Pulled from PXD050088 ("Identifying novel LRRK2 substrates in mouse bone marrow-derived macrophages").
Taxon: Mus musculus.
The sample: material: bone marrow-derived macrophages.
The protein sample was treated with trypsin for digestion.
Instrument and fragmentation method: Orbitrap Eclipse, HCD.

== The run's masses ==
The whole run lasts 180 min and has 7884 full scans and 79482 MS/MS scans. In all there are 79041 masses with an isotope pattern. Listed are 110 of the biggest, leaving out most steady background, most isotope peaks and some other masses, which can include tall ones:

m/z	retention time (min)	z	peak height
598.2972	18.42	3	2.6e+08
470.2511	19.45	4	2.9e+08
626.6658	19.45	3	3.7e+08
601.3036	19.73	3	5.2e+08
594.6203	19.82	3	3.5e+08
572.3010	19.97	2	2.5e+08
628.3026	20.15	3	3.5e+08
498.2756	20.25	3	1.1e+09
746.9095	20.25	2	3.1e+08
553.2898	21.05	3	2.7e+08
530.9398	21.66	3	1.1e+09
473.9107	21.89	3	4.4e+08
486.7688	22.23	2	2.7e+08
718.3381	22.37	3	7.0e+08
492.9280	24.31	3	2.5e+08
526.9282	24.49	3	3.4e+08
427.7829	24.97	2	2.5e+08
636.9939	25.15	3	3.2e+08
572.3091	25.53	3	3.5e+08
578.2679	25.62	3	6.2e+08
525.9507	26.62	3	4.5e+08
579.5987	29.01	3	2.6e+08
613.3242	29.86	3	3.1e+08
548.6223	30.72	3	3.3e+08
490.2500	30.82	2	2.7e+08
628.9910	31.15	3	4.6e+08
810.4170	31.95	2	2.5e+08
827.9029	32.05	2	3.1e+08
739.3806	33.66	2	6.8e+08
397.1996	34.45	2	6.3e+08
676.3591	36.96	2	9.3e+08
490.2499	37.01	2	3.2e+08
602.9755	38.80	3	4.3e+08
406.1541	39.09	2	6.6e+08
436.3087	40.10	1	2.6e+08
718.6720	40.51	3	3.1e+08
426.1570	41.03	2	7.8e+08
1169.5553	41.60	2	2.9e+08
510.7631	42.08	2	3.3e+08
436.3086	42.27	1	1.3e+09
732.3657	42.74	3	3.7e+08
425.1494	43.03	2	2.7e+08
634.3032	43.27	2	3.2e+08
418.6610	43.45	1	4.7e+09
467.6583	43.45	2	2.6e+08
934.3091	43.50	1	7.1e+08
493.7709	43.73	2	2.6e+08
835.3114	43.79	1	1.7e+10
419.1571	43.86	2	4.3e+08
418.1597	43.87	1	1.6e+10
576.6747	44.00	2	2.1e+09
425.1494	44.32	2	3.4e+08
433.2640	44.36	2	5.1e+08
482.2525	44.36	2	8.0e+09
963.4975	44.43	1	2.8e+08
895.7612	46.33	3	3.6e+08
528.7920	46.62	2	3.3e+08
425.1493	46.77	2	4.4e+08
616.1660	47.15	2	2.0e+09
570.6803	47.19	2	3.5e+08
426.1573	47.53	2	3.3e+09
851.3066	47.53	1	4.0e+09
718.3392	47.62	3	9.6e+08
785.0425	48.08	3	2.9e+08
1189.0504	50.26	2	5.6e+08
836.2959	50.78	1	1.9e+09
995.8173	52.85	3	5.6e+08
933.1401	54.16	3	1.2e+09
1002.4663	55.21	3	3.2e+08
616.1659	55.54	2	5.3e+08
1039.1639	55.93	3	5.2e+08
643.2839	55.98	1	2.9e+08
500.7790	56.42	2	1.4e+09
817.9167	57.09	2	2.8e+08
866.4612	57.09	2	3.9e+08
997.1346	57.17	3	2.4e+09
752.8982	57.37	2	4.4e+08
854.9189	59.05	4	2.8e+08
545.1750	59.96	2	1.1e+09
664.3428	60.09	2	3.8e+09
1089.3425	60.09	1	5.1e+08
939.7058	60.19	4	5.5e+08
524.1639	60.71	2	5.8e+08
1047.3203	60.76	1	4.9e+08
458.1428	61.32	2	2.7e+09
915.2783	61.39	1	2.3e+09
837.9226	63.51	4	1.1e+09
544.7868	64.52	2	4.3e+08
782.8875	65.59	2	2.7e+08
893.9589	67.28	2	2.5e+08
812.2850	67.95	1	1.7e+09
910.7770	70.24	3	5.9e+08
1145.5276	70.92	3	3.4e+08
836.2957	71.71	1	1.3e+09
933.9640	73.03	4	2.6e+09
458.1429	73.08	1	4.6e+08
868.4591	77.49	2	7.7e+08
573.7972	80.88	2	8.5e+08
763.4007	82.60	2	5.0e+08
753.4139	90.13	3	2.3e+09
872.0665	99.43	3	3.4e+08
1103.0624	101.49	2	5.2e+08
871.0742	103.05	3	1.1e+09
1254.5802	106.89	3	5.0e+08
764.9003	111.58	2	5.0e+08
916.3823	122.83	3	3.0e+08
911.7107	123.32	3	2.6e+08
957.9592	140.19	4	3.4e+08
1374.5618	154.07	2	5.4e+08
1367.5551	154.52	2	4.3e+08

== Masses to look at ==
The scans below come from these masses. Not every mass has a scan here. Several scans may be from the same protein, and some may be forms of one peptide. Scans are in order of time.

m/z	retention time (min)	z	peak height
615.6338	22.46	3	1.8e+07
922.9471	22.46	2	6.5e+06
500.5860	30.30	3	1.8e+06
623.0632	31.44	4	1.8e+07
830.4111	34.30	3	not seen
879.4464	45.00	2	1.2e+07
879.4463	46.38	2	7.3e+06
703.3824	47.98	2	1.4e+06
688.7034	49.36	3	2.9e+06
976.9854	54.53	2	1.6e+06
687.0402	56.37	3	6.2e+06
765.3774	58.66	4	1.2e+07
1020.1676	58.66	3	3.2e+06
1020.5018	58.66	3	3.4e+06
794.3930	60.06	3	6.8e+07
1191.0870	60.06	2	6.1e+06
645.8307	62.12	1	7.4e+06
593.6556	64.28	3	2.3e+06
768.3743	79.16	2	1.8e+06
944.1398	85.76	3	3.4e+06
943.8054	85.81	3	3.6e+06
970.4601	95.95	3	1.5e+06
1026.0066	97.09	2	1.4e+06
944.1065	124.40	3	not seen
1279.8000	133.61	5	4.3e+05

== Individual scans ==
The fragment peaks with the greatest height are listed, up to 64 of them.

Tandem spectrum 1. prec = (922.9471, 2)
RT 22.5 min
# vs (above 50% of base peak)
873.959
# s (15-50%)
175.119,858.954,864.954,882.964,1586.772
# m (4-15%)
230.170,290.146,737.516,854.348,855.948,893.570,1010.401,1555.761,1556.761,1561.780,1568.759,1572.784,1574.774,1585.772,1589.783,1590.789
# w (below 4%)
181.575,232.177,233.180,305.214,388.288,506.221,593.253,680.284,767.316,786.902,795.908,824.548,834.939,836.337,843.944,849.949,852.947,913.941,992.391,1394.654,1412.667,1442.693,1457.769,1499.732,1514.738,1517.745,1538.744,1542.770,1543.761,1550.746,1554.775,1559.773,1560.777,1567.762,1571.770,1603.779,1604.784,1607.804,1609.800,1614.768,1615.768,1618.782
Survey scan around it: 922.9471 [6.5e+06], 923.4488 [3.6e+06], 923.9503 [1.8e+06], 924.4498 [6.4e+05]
Fragment annotation:
ion	m/z
y1	175.119
y2	290.146
whole tag	305.214
y4	506.221
y5	593.253
y6	680.284
b1	737.516
y7	767.316
b10-H3PO4²⁺	786.902
b2	824.548
y8-H2O	836.337
y8	854.348
precursor-H3PO4²⁺	873.959
b3-H3PO4	893.570
precursor-H2O²⁺	913.941
y10-H3PO4	1010.401
b9-H3PO4	1457.769
b9	1555.761
b9 isotope	1556.761
Proposed peptide: (+304.21)-K(+304.21)SS(+79.97)SSSSSEDR, 0.95
Protein: Serine/threonine-protein kinase B-raf (Braf, P28028)

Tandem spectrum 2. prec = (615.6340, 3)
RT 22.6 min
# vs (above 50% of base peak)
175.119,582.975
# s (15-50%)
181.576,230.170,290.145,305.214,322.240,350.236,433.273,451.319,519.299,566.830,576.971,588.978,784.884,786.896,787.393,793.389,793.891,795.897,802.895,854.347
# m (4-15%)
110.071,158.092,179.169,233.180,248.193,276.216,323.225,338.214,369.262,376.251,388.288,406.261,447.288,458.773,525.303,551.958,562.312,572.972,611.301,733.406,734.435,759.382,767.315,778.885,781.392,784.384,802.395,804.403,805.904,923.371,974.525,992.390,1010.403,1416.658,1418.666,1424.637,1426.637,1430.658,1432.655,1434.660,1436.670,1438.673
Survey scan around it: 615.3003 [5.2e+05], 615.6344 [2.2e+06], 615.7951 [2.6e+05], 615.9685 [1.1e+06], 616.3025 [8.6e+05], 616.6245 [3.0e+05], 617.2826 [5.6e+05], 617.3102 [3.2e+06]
Same neutral mass as scan 1, in a different charge state and at about the same time. Shared peaks include that scan's y1, y2, y7 and y8.
Fragment annotation:
ion	m/z
y1-NH3	158.092
y1	175.119
y2	290.145
whole tag	305.214
b1²⁺	369.262
b3-H3PO4²⁺	447.288
precursor-H3PO4³⁺	582.975
y7	767.315
b10-H3PO4²⁺	786.896
b10-H3PO4²⁺ isotope	787.393
y8	854.347
y9-H3PO4	923.371
b3-NH3	974.525
y10-H3PO4	1010.403
Proposed peptide: (+304.21)-K(+304.21)SS(+79.97)SSSSSEDR, 0.90; (+304.21)-K(+304.21)S(+79.97)SSSSSSEDR, 0.10
The doubt is over which residue is modified.
Protein: Serine/threonine-protein kinase B-raf (Braf, P28028)

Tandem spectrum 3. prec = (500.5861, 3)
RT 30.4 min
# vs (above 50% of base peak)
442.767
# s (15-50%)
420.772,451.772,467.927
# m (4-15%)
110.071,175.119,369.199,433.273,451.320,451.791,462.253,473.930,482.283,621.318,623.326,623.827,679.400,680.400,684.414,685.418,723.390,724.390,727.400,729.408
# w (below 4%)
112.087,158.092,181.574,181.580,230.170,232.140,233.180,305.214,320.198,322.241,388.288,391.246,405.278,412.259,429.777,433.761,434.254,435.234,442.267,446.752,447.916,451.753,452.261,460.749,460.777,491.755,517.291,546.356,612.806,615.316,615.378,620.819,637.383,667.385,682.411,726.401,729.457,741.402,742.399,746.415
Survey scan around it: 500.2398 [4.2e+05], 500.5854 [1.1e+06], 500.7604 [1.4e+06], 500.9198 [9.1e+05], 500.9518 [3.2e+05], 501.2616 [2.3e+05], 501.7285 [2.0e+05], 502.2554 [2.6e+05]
Fragment annotation:
ion	m/z
Imm-H	110.071
Imm-R-NH3	112.087
y1-NH3	158.092
y1	175.119
y2	232.140
whole tag	305.214
y3	369.199
b5-H3PO4²⁺	460.749
precursor-H3PO4³⁺	467.927
y4	482.283
b6-H3PO4²⁺	517.291
Proposed peptide: (+304.21)-FS(+79.97)RNEIHGR, 0.99
Protein: Raftlin (Rftn1, Q6A0D4)

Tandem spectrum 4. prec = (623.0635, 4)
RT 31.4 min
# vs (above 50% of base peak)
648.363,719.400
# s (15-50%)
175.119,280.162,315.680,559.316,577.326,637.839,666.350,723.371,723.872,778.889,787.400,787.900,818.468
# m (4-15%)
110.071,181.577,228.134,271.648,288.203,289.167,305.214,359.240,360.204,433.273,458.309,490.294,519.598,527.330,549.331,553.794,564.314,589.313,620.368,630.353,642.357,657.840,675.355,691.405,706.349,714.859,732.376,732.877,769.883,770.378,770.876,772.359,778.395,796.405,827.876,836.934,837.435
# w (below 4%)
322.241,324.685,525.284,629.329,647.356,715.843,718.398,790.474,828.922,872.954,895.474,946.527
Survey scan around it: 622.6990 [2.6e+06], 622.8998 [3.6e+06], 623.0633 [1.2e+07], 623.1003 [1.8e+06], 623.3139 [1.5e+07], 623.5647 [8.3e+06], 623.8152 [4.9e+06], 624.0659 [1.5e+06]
Fragment annotation:
ion	m/z
Imm-H	110.071
y1	175.119
int. VQ	228.134
y2	288.203
whole tag	305.214
y3	359.240
b1	433.273
y4	458.309
b2	490.294
y9-H3PO4²⁺	525.284
y5-H3PO4	527.330
a3	549.331
y10-H3PO4²⁺	553.794
b3-H2O	559.316
b3	577.326
y11-H3PO4²⁺	589.313
a4	620.368
b4-H2O	630.353
y12-H3PO4²⁺	637.839
y6-H3PO4	642.357
b4	648.363
y13-H3PO4²⁺	666.350
a5	691.405
b5	719.400
y14-H3PO4²⁺	723.371
y14-H3PO4²⁺ isotope	723.872
y14²⁺	772.359
y15-H3PO4²⁺	787.400
y15-H3PO4²⁺ isotope	787.900
a6	790.474
b6	818.468
y15-NH3²⁺	827.876
y16-H3PO4²⁺	836.934
y16-H3PO4²⁺ isotope	837.435
b7	946.527
Proposed peptide: (+304.21)-QGSAAVQNGPAGHNRDS(+79.97)VALR, 0.99
Protein: Raftlin (Rftn1, Q6A0D4)

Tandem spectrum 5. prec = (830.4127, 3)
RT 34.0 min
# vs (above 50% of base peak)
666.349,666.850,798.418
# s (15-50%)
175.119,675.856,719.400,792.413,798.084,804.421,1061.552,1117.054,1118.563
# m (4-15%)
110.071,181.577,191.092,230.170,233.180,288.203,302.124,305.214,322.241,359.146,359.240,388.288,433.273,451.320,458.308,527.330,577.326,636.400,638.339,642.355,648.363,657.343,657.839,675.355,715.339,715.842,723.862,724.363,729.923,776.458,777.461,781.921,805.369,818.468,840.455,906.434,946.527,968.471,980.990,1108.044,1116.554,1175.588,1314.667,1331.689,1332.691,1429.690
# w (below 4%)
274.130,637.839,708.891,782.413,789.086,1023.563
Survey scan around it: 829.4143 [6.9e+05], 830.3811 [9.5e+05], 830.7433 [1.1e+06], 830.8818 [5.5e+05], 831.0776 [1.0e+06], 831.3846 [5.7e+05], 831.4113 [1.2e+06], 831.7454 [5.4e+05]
Same neutral mass as scan 4, at another charge, but 3 min later. Recurring here: scan 4's b4, b5, b6, b7, y1, y2, y3 and y4.
Fragment annotation:
ion	m/z
Imm-H	110.071
y1	175.119
y2	288.203
whole tag	305.214
y3	359.240
b1	433.273
y4	458.308
y5-H3PO4	527.330
b3	577.326
y12-H3PO4²⁺	637.839
y12-H3PO4²⁺ isotope	638.339
y6-H3PO4	642.355
b4	648.363
y13-H3PO4²⁺	666.349
y13-H3PO4²⁺ isotope	666.850
y13²⁺	715.339
y13²⁺ isotope	715.842
b5	719.400
b6	818.468
b7	946.527
y13-H3PO4	1331.689
y13-H3PO4 isotope	1332.691
Proposed peptide: (+304.21)-QGSAAVQNGPAGHNRDS(+79.97)VALR, 0.99
Protein: Raftlin (Rftn1, Q6A0D4)

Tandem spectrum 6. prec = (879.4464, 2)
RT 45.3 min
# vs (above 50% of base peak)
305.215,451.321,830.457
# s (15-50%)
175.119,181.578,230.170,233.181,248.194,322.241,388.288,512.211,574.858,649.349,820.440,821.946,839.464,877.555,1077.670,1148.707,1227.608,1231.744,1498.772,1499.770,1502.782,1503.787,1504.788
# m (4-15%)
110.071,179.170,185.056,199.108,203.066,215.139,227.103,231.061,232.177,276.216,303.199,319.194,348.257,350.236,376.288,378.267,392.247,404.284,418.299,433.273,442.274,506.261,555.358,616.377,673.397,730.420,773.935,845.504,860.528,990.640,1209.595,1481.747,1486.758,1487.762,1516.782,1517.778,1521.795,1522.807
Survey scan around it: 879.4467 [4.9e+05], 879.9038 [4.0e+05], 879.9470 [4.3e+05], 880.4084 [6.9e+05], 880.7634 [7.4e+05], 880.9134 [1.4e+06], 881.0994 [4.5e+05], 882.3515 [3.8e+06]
Fragment annotation:
ion	m/z
whole tag	305.215
y1	451.321
b5-H3PO4	512.211
y8²⁺	574.858
y9-H3PO4²⁺	616.377
y10-H3PO4²⁺	673.397
y11-H3PO4²⁺	730.420
y12-H3PO4²⁺	773.935
precursor-H3PO4²⁺	830.457
y5-NH3	860.528
y5	877.555
y6	990.640
y7	1077.670
y8	1148.707
b12-H3PO4	1209.595
y9-H3PO4	1231.744
Proposed peptide: (+42.01)-ASNNT(+79.97)ASIAQARK(+304.21), 0.99
Protein: Guanine nucleotide-binding protein G(I)/G(S)/G(O) subunit gamma-2 (Gng2, P63213)

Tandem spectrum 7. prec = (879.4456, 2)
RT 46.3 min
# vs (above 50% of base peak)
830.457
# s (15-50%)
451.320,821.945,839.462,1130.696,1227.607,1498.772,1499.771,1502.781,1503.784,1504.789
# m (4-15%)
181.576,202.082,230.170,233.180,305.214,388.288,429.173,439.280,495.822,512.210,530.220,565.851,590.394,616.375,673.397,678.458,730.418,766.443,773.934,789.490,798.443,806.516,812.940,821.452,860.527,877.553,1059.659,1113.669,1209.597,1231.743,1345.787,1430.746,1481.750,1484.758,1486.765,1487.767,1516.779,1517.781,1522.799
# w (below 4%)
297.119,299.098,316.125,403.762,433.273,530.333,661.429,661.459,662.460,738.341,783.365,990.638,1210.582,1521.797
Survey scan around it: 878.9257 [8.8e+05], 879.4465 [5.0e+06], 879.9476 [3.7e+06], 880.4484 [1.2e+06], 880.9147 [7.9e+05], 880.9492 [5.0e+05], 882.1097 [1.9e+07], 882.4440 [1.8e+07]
The same precursor as scan 6. A modification may sit on another residue here, which would move the fragments between the two sites. Recurring here: scan 6's y1, y5 and y6.
Fragment annotation:
ion	m/z
int. SN	202.082
b3-H2O	297.119
whole tag	305.214
int. SNN	316.125
b4	429.173
y1	451.320
y6²⁺	495.822
b5-H2O	512.210
b5	530.220
y7-H3PO4²⁺	530.333
y8-H3PO4²⁺	565.851
y2-NH3	590.394
y9-H3PO4²⁺	616.375
y3-NH3	661.429
y10-H3PO4²⁺	673.397
y3	678.458
y11-H3PO4²⁺	730.418
y12-H3PO4²⁺	773.934
b8-H3PO4	783.365
y4-NH3	789.490
y4	806.516
precursor-H3PO4²⁺	830.457
y5-NH3	860.527
y5	877.553
y6	990.638
y7-H3PO4	1059.659
y8-H3PO4	1130.696
b12-H3PO4	1209.597
y9-H3PO4	1231.743
y10-H3PO4	1345.787
Proposed peptide: (+42.01)-ASNNTAS(+79.97)IAQARK(+304.21), 0.99
Protein: Guanine nucleotide-binding protein G(I)/G(S)/G(O) subunit gamma-2 (Gng2, P63213)

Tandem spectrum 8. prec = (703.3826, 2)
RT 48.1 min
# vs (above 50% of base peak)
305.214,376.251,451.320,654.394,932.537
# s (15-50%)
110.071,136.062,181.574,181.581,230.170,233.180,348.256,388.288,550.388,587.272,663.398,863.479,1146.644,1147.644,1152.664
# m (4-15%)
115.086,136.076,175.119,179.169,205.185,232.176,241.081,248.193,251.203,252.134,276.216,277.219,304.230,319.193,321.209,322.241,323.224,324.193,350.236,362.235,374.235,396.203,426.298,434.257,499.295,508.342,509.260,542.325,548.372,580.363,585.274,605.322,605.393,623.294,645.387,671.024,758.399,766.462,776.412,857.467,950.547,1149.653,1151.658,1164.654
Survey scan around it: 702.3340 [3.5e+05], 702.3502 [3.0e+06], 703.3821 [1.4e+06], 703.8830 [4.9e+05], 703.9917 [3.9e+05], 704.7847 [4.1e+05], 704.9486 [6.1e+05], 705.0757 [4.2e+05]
Fragment annotation:
ion	m/z
whole tag	305.214
a1	348.256
b1	376.251
y1	451.320
b3-H3PO4	542.325
y2	550.388
precursor-H3PO4²⁺	654.394
b5-H3PO4	758.399
y4	766.462
b6-H3PO4	857.467
y6-H3PO4	932.537
Proposed peptide: (+304.21)-APS(+79.97)SEVK(+304.21), 0.98
Protein: DNA-directed RNA polymerase II subunit GRINL1A (Polr2m, Q6P6I6)

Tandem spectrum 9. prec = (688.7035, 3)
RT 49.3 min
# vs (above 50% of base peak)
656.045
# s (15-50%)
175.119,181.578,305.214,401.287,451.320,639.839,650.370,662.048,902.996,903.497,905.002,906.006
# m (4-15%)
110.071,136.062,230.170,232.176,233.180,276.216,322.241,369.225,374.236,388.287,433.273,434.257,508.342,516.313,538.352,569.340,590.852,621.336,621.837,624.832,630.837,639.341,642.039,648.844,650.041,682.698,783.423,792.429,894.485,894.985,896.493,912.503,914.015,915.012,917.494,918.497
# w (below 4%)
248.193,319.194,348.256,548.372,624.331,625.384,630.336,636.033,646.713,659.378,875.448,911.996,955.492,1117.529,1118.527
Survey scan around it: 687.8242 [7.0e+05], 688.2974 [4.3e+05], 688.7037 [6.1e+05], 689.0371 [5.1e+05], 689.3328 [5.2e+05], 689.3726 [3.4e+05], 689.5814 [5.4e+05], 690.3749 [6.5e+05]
Fragment annotation:
ion	m/z
y1	175.119
whole tag	305.214
y3	401.287
b1	434.257
y4	516.313
precursor-H3PO4³⁺	656.045
b3-H3PO4	659.378
precursor-H2O³⁺	682.698
b8-H3PO4²⁺	783.423
y7	875.448
Proposed peptide: (+304.21)-ERS(+79.97)K(+304.21)TEEDILR, 0.95
Protein: AP1AR (Ap1ar, E9PYF7)

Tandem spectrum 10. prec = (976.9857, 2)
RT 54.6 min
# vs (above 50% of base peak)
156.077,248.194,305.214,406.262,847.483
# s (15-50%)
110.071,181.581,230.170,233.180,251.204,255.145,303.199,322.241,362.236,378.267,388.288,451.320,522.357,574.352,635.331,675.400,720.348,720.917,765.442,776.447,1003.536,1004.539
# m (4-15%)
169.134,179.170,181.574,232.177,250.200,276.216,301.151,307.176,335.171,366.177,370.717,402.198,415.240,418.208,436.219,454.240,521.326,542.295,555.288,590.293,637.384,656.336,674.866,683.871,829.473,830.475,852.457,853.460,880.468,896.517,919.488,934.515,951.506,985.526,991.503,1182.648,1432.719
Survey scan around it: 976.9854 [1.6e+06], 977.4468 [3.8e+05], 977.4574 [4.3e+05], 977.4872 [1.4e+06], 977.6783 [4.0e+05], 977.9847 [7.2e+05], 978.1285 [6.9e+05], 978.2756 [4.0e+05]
Fragment annotation:
ion	m/z
Imm-H	110.071
y1	156.077
y2	255.145
int. TAQ	301.151
whole tag	305.214
y3-NH3	366.177
a1	378.267
int. TTAQ	402.198
b1	406.262
y4	454.240
y5	555.288
b3	574.352
y6	656.336
b4	675.400
b5	776.447
b6-H2O	829.473
b6-H2O isotope	830.475
b6	847.483
y8	852.457
b7	934.515
b8-H3PO4	1003.536
b8-H3PO4 isotope	1004.539
Proposed peptide: (+304.21)-TPATTASS(+79.97)PVTTAQVH, 0.99
Protein: Nuclear factor NF-kappa-B p105 subunit (Nfkb1, P25799)

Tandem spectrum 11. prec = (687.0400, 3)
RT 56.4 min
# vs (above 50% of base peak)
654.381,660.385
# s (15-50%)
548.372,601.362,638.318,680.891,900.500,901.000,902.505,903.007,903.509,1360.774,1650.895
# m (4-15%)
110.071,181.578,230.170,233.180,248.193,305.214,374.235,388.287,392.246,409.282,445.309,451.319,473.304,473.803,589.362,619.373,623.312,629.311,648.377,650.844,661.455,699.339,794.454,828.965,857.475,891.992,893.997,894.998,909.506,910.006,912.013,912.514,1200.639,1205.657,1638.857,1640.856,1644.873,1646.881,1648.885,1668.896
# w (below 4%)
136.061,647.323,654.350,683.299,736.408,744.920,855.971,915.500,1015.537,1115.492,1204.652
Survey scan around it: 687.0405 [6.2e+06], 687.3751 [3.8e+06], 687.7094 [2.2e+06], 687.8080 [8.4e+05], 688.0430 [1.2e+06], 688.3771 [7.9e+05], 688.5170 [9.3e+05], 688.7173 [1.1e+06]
Fragment annotation:
ion	m/z
whole tag	305.214
y4²⁺	409.282
y1	451.319
b2-H3PO4	473.304
y5²⁺	473.803
y2	548.372
b3-H3PO4	601.362
b9-H3PO4²⁺	650.844
precursor-H3PO4³⁺	654.381
y3	661.455
y9²⁺	680.891
b3	699.339
y10-NH3²⁺	736.408
y10²⁺	744.920
y11²⁺	794.454
b7-H3PO4	1015.537
y9	1360.774
Proposed peptide: (+304.21)-S(+79.97)VQPTSEERIPK(+304.21), 0.99
Protein: Septin-9 (Septin9, Q80UG5)

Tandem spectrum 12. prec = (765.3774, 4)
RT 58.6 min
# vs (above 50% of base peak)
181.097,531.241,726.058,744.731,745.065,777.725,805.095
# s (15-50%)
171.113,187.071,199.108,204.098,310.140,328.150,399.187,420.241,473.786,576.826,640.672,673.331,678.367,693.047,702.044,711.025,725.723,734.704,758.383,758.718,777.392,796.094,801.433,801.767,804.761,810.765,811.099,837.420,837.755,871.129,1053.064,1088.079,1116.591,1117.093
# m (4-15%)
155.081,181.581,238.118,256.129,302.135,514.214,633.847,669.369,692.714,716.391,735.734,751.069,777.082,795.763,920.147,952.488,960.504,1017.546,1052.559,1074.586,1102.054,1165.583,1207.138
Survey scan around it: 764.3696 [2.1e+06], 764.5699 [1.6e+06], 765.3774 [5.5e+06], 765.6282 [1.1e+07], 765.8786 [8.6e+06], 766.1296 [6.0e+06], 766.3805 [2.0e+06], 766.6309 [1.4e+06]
Fragment annotation:
ion	m/z
y2-NH3	187.071
y2	204.098
int. GPT-H2O	238.118
int. GPT	256.129
int. TEA	302.135
int. PTE-H2O	310.140
int. PTE	328.150
int. PTEA	399.187
b1	420.241
y5-NH3	514.214
y5	531.241
b8-H3PO4²⁺	576.826
b9-H3PO4²⁺	633.847
b15³⁺	673.331
b16³⁺	711.025
b17³⁺	734.704
b18³⁺	758.383
b18³⁺ isotope	758.718
b19³⁺	777.392
b19³⁺ isotope	777.725
b15-H3PO4²⁺	960.504
b17-H3PO4²⁺	1052.559
b17-H3PO4²⁺ isotope	1053.064
b18-H3PO4²⁺	1088.079
b19-H3PO4²⁺	1116.591
b19-H3PO4²⁺ isotope	1117.093
b19²⁺	1165.583
Proposed peptide: (+304.21)-DS(+79.97)VALRHSNPRAEAELAAGPTPTEAN, 0.65; (+304.21)-DSVALRHS(+79.97)NPRAEAELAAGPTPTEAN, 0.25
The doubt is over which residue is modified.
Protein: Raftlin (Rftn1, Q6A0D4)

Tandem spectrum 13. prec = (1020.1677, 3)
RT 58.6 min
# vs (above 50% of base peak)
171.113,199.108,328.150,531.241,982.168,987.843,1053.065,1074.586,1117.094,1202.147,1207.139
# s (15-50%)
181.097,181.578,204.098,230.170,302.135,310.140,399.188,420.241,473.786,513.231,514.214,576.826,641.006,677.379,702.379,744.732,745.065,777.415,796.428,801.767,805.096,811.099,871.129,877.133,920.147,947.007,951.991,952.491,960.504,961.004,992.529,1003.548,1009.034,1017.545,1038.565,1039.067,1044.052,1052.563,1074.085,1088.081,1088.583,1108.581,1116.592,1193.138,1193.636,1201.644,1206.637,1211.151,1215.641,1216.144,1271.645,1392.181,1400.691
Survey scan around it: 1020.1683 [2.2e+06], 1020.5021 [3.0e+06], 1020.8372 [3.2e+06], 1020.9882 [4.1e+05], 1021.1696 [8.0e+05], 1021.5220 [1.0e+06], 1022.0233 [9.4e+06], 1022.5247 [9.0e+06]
Fragment annotation:
ion	m/z
y2	204.098
b1	420.241
b6²⁺	473.786
y5-H2O	513.231
y5-NH3	514.214
y5	531.241
b8-H3PO4²⁺	576.826
b4	677.379
b15-H3PO4²⁺	960.504
b15-H3PO4²⁺ isotope	961.004
b17-H3PO4²⁺	1052.563
b17-H3PO4²⁺ isotope	1053.065
b18-H3PO4²⁺	1088.081
b18-H3PO4²⁺ isotope	1088.583
b19-H3PO4²⁺	1116.592
b19-H3PO4²⁺ isotope	1117.094
b21-H3PO4²⁺	1215.641
Proposed peptide: (+304.21)-DSVALRHS(+79.97)NPRAEAELAAGPTPTEAN, 0.85; something else, 0.15
Protein: Raftlin (Rftn1, Q6A0D4)

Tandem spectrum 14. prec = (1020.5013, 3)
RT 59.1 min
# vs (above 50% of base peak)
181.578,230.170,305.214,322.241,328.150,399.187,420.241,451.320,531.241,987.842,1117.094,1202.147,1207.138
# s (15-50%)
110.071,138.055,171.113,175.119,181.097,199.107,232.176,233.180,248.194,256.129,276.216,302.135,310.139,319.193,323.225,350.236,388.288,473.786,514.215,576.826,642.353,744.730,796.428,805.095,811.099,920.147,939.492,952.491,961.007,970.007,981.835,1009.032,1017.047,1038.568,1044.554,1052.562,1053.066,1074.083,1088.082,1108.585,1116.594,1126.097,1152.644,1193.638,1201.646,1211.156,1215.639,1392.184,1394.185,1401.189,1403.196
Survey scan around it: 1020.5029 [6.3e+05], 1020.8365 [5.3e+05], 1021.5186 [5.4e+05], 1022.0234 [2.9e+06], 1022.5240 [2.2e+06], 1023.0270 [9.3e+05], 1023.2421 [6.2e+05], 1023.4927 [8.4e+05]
Fragment annotation:
ion	m/z
Imm-H	110.071
whole tag	305.214
b1	420.241
y5-NH3	514.215
y5	531.241
b8-H3PO4²⁺	576.826
b16-H3PO4²⁺	1017.047
b17-H3PO4²⁺	1052.562
b17-H3PO4²⁺ isotope	1053.066
b18-H3PO4²⁺	1088.082
b19-H3PO4²⁺	1116.594
b19-H3PO4²⁺ isotope	1117.094
b8-H3PO4	1152.644
b21-H3PO4²⁺	1215.639
Proposed peptide: (+304.21)-DS(+79.97)VALRHSNPRAEAELAAGPTPTEAN isolated at M+1, 0.50; (+304.21)-DSVALRHS(+79.97)NPRAEAELAAGPTPTEAN isolated at M+1, 0.40
The doubt is over which residue is modified.
Protein: Raftlin (Rftn1, Q6A0D4)

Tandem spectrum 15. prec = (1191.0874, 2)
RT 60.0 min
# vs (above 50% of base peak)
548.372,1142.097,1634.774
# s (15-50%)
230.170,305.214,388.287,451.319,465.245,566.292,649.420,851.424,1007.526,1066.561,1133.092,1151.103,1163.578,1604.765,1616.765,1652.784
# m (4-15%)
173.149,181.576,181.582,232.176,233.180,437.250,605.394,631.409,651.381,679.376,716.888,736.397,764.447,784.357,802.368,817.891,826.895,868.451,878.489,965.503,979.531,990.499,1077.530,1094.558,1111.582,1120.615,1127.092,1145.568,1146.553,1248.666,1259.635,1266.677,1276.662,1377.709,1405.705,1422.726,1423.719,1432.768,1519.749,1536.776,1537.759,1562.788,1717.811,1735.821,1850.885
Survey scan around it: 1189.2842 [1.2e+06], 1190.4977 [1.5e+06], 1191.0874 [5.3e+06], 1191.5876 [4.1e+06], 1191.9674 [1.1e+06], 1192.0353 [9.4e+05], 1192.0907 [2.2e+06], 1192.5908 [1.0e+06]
Fragment annotation:
ion	m/z
whole tag	305.214
a1	437.250
y1	451.319
b1	465.245
y2	548.372
b2	566.292
y3-H2O	631.409
y3	649.420
a3	651.381
b3	679.376
y10-H3PO4²⁺	716.888
b4	736.397
y4	764.447
b12-H3PO4²⁺	817.891
b5	851.424
y5	878.489
a6	979.531
b6-NH3	990.499
b6	1007.526
a7	1066.561
b7-NH3	1077.530
b7	1094.558
y7	1120.615
precursor-H3PO4²⁺	1142.097
b8-H3PO4	1163.578
b9-H3PO4	1276.662
b10-H3PO4	1405.705
y10-H3PO4	1432.768
b11-H3PO4	1519.749
b12-H3PO4	1634.774
b13-H3PO4	1735.821
Proposed peptide: (+304.21)-C(+57.02)TLGDRSS(+79.97)LENDTPK(+304.21), 0.95
Protein: Raftlin (Rftn1, Q6A0D4)

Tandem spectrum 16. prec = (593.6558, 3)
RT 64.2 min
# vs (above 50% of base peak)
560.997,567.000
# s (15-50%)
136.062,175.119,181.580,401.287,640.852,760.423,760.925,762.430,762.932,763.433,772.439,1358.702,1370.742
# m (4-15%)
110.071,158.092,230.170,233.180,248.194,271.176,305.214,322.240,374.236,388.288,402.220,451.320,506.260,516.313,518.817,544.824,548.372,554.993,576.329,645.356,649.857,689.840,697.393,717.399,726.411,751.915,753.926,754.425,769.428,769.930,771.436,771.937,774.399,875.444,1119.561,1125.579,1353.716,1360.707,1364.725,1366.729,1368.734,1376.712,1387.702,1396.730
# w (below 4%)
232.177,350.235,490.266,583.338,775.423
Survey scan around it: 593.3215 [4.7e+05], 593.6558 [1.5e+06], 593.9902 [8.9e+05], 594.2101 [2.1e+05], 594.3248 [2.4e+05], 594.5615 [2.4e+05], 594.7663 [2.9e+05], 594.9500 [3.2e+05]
Against scan 9, this peptide measures about 285.14 Da lighter. The peaks in common include scan 9's y1, y3, y4 and y7.
Fragment annotation:
ion	m/z
y1-NH3	158.092
y1	175.119
y2-NH3	271.176
whole tag	305.214
y3	401.287
y4	516.313
b4-H3PO4²⁺	518.817
precursor-H3PO4³⁺	560.997
b5-H3PO4²⁺	583.338
b6-H3PO4²⁺	640.852
y5	645.356
b6²⁺	689.840
b7-H3PO4²⁺	697.393
y6	774.399
y7	875.444
Proposed peptide: (+304.21)-S(+79.97)K(+304.21)TEEDILR, 0.98
Protein: AP1AR (Ap1ar, E9PYF7)

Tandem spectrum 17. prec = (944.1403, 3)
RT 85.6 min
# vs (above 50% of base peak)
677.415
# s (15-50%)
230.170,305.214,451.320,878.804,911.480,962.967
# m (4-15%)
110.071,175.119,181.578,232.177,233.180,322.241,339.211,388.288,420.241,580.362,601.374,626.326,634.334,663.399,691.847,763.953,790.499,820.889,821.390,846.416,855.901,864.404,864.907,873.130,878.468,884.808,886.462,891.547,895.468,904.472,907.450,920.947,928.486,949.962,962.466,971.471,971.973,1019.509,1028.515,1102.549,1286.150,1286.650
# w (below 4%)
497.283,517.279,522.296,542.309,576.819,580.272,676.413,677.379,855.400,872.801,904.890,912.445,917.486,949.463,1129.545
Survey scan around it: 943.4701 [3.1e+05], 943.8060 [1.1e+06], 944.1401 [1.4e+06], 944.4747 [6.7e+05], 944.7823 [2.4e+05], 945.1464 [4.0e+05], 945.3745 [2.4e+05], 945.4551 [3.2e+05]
Fragment annotation:
ion	m/z
whole tag	305.214
y3²⁺	339.211
b1	420.241
y1	451.320
b4²⁺	542.309
b5-H3PO4²⁺	576.819
b2	580.272
y2	580.362
b6-H3PO4²⁺	634.334
y3	677.415
b7-H3PO4²⁺	691.847
y4	790.499
b9-H3PO4²⁺	820.889
b9-H3PO4²⁺ isotope	821.390
b10-H3PO4²⁺	864.404
y12-H2O²⁺	864.907
y5	891.547
b11-H3PO4²⁺	920.947
b12-H3PO4²⁺	971.471
b12-H3PO4²⁺ isotope	971.973
Proposed peptide: (+304.21)-DC(+57.02)AK(+304.21)S(+79.97)DDEESLTLPEK(+304.21) isolated at M+1, 0.99
Protein: Nuclear factor NF-kappa-B p105 subunit (Nfkb1, P25799)

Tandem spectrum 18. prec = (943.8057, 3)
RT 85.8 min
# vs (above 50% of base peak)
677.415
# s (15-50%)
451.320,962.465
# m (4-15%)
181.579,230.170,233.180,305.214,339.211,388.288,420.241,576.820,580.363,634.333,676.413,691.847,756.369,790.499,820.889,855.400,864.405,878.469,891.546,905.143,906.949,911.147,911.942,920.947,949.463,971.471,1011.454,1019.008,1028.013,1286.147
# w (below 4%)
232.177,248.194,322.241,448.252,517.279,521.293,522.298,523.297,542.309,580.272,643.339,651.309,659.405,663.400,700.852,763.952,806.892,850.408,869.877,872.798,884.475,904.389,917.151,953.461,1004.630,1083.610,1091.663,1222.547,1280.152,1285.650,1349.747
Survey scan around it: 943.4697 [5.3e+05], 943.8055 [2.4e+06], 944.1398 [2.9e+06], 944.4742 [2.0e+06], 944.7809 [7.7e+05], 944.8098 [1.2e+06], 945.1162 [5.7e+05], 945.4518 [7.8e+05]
Fragment annotation:
ion	m/z
whole tag	305.214
y3²⁺	339.211
b1	420.241
y1	451.320
b4²⁺	542.309
b5-H3PO4²⁺	576.820
b2	580.272
y2	580.363
b6-H3PO4²⁺	634.333
b3	651.309
y3-H2O	659.405
y3	677.415
b7-H3PO4²⁺	691.847
b8-H3PO4²⁺	756.369
y4	790.499
b9-H3PO4²⁺	820.889
b10-H3PO4²⁺	864.405
b9²⁺	869.877
y5	891.546
b10-H2O²⁺	904.389
precursor-H3PO4³⁺	911.147
b11-H3PO4²⁺	920.947
b12-H3PO4²⁺	971.471
y6	1004.630
b12-H2O²⁺	1011.454
b13-H3PO4²⁺	1028.013
b4	1083.610
y7	1091.663
y9	1349.747
Proposed peptide: (+304.21)-DC(+57.02)AK(+304.21)S(+79.97)DDEESLTLPEK(+304.21), 0.99
Protein: Nuclear factor NF-kappa-B p105 subunit (Nfkb1, P25799)

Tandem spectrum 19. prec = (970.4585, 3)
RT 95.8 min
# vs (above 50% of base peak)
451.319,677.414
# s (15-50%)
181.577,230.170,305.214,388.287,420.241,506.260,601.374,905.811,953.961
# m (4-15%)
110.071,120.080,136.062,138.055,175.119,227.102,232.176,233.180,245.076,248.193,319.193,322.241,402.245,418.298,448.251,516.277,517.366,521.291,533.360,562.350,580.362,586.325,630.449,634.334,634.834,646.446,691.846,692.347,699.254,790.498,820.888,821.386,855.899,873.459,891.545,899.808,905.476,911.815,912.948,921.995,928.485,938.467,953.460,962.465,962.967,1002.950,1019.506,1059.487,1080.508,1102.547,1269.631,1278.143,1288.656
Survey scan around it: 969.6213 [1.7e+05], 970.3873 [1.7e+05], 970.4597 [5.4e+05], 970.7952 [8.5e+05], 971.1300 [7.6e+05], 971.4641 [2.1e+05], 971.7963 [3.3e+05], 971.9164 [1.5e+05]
Against scan 18, this peptide measures about 79.96 Da heavier. The peaks in common include that scan's b1, y1, y2, y3, y4 and y5.
Fragment annotation:
ion	m/z
whole tag	305.214
b1	420.241
y1	451.319
y2-H2O	562.350
y2	580.362
b6-H3PO4²⁺	634.334
b6-H3PO4²⁺ isotope	634.834
y3	677.414
b7-H3PO4²⁺	691.846
b7-H3PO4²⁺ isotope	692.347
y4	790.498
b9-H3PO4²⁺	820.888
y11-H2O²⁺	821.386
y5	891.545
Proposed peptide: (+304.21)-DC(+57.02)AK(+304.21)S(+79.97)DDEES(+79.97)LTLPEK(+304.21), 0.95
Protein: Nuclear factor NF-kappa-B p105 subunit (Nfkb1, P25799)

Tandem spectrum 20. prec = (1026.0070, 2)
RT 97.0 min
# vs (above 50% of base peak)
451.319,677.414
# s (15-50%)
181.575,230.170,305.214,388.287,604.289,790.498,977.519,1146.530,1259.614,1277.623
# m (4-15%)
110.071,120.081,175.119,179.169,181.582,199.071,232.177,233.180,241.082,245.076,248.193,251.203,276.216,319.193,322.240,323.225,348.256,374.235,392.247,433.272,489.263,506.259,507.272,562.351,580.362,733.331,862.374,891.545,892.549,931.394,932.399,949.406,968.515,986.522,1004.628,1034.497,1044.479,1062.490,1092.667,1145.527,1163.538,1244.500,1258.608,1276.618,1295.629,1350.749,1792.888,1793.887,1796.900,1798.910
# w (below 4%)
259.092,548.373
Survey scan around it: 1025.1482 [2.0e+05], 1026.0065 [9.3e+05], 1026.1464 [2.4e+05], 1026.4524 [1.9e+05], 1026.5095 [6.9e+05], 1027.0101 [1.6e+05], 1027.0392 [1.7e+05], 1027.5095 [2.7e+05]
Against scan 18, this peptide measures about 778.40 Da lighter. Shared peaks include that scan's y1, y2, y3, y4, y5 and y6.
Fragment annotation:
ion	m/z
whole tag	305.214
y1	451.319
b2-H3PO4	489.263
y2-H2O	562.351
y2	580.362
b3-H3PO4	604.289
y3	677.414
b4-H3PO4	733.331
y4	790.498
b5-H3PO4	862.374
y5	891.545
y5 isotope	892.549
b6-H3PO4	949.406
y6	1004.628
b7-H3PO4	1062.490
b8-H3PO4	1163.538
b9-H3PO4	1276.618
Proposed peptide: (+304.21)-S(+79.97)DDEESLTLPEK(+304.21), 0.95
Protein: Nuclear factor NF-kappa-B p105 subunit (Nfkb1, P25799)

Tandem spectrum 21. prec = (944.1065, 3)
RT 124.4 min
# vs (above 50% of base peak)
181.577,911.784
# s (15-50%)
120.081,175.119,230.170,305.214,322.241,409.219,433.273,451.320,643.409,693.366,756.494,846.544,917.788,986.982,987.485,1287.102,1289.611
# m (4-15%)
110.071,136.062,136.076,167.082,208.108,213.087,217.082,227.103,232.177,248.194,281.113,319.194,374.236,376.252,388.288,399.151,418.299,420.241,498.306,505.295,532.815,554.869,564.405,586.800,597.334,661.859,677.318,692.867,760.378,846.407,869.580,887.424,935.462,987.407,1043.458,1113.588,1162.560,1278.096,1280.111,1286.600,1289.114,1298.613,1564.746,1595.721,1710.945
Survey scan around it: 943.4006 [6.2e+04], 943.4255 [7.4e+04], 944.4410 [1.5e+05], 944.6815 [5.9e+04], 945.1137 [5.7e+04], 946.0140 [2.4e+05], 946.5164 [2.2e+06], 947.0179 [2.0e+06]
Fragment annotation:
ion	m/z
Imm-Y	136.076
y1	175.119
whole tag	305.214
b1	376.252
y3	409.219
b2	505.295
y11²⁺	692.867
y11²⁺ isotope	693.366
b5-H3PO4	760.378
y7	887.424
y17²⁺	986.982
y17²⁺ isotope	987.485
y9	1113.588
b19-H3PO4²⁺	1162.560
Proposed peptide: (+304.21)-AES(+79.97)ADSLGSEDRDLLYSIDAYR, 0.85; something else, 0.15
Protein: Anillin (Anln, Q8K298)

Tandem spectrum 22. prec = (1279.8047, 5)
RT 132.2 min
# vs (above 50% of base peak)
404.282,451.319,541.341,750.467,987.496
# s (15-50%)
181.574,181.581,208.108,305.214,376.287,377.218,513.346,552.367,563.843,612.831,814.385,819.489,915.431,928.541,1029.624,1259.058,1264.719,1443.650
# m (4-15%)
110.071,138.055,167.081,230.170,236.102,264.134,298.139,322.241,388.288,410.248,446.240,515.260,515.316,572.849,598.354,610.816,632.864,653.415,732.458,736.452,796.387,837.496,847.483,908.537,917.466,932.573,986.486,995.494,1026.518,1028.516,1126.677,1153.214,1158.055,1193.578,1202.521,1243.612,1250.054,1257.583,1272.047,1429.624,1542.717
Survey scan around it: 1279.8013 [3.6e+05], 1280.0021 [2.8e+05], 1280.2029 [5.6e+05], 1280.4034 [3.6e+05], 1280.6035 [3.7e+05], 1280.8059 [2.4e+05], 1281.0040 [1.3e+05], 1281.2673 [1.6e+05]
Fragment annotation: no assignments
Proposed peptide: not identified

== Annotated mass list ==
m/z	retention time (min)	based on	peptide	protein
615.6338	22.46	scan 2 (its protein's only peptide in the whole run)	(+304.21)-K(+304.21)SS(+79.97)SSSSSEDR (site uncertain)	Braf (rests on one peptide)
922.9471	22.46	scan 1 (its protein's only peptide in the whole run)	(+304.21)-K(+304.21)SS(+79.97)SSSSSEDR	Braf (rests on one peptide)
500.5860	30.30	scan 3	(+304.21)-FS(+79.97)RNEIHGR	Rftn1
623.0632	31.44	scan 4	(+304.21)-QGSAAVQNGPAGHNRDS(+79.97)VALR	Rftn1
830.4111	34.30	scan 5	(+304.21)-QGSAAVQNGPAGHNRDS(+79.97)VALR	Rftn1
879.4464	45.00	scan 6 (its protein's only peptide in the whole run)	(+42.01)-ASNNT(+79.97)ASIAQARK(+304.21)	Gng2 (rests on one peptide)
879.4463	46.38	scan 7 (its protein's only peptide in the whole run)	(+42.01)-ASNNTAS(+79.97)IAQARK(+304.21)	Gng2 (rests on one peptide)
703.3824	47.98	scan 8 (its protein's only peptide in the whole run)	(+304.21)-APS(+79.97)SEVK(+304.21)	Polr2m (rests on one peptide)
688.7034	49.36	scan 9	(+304.21)-ERS(+79.97)K(+304.21)TEEDILR	Ap1ar
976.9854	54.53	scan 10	(+304.21)-TPATTASS(+79.97)PVTTAQVH	Nfkb1
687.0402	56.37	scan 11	(+304.21)-S(+79.97)VQPTSEERIPK(+304.21)	Septin9
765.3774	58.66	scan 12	(+304.21)-DS(+79.97)VALRHSNPRAEAELAAGPTPTEAN (site uncertain)	Rftn1
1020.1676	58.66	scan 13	(+304.21)-DSVALRHS(+79.97)NPRAEAELAAGPTPTEAN	Rftn1
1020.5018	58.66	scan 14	(+304.21)-DS(+79.97)VALRHSNPRAEAELAAGPTPTEAN isolated at M+1 (site uncertain)	Rftn1
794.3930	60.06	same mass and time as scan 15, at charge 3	(+304.21)-C(+57.02)TLGDRSS(+79.97)LENDTPK(+304.21)	Rftn1
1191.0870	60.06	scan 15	(+304.21)-C(+57.02)TLGDRSS(+79.97)LENDTPK(+304.21)	Rftn1
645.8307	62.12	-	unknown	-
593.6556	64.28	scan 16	(+304.21)-S(+79.97)K(+304.21)TEEDILR	Ap1ar
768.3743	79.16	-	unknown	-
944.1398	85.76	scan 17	(+304.21)-DC(+57.02)AK(+304.21)S(+79.97)DDEESLTLPEK(+304.21) isolated at M+1	Nfkb1
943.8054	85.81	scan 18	(+304.21)-DC(+57.02)AK(+304.21)S(+79.97)DDEESLTLPEK(+304.21)	Nfkb1
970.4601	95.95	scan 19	(+304.21)-DC(+57.02)AK(+304.21)S(+79.97)DDEES(+79.97)LTLPEK(+304.21)	Nfkb1
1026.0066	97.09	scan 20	(+304.21)-S(+79.97)DDEESLTLPEK(+304.21)	Nfkb1
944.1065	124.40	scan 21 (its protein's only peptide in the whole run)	(+304.21)-AES(+79.97)ADSLGSEDRDLLYSIDAYR	Anln (rests on one peptide)
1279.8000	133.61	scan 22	unknown	-

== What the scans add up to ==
- Scans 3, 4, 5, 12, 13, 14 and 15: 4 peptides of Raftlin (Rftn1, Q6A0D4). These scans cover residues 192-206, 451-459 and 514-554 of its 554 residues.
- Scans 9 and 16: 2 peptides of AP1AR (Ap1ar, E9PYF7). These scans cover residues 221-231 of its 298 residues.
- Scans 10, 17, 18, 19 and 20: 3 peptides of Nuclear factor NF-kappa-B p105 subunit (Nfkb1, P25799). These scans cover residues 443-458 and 890-905 of its 971 residues.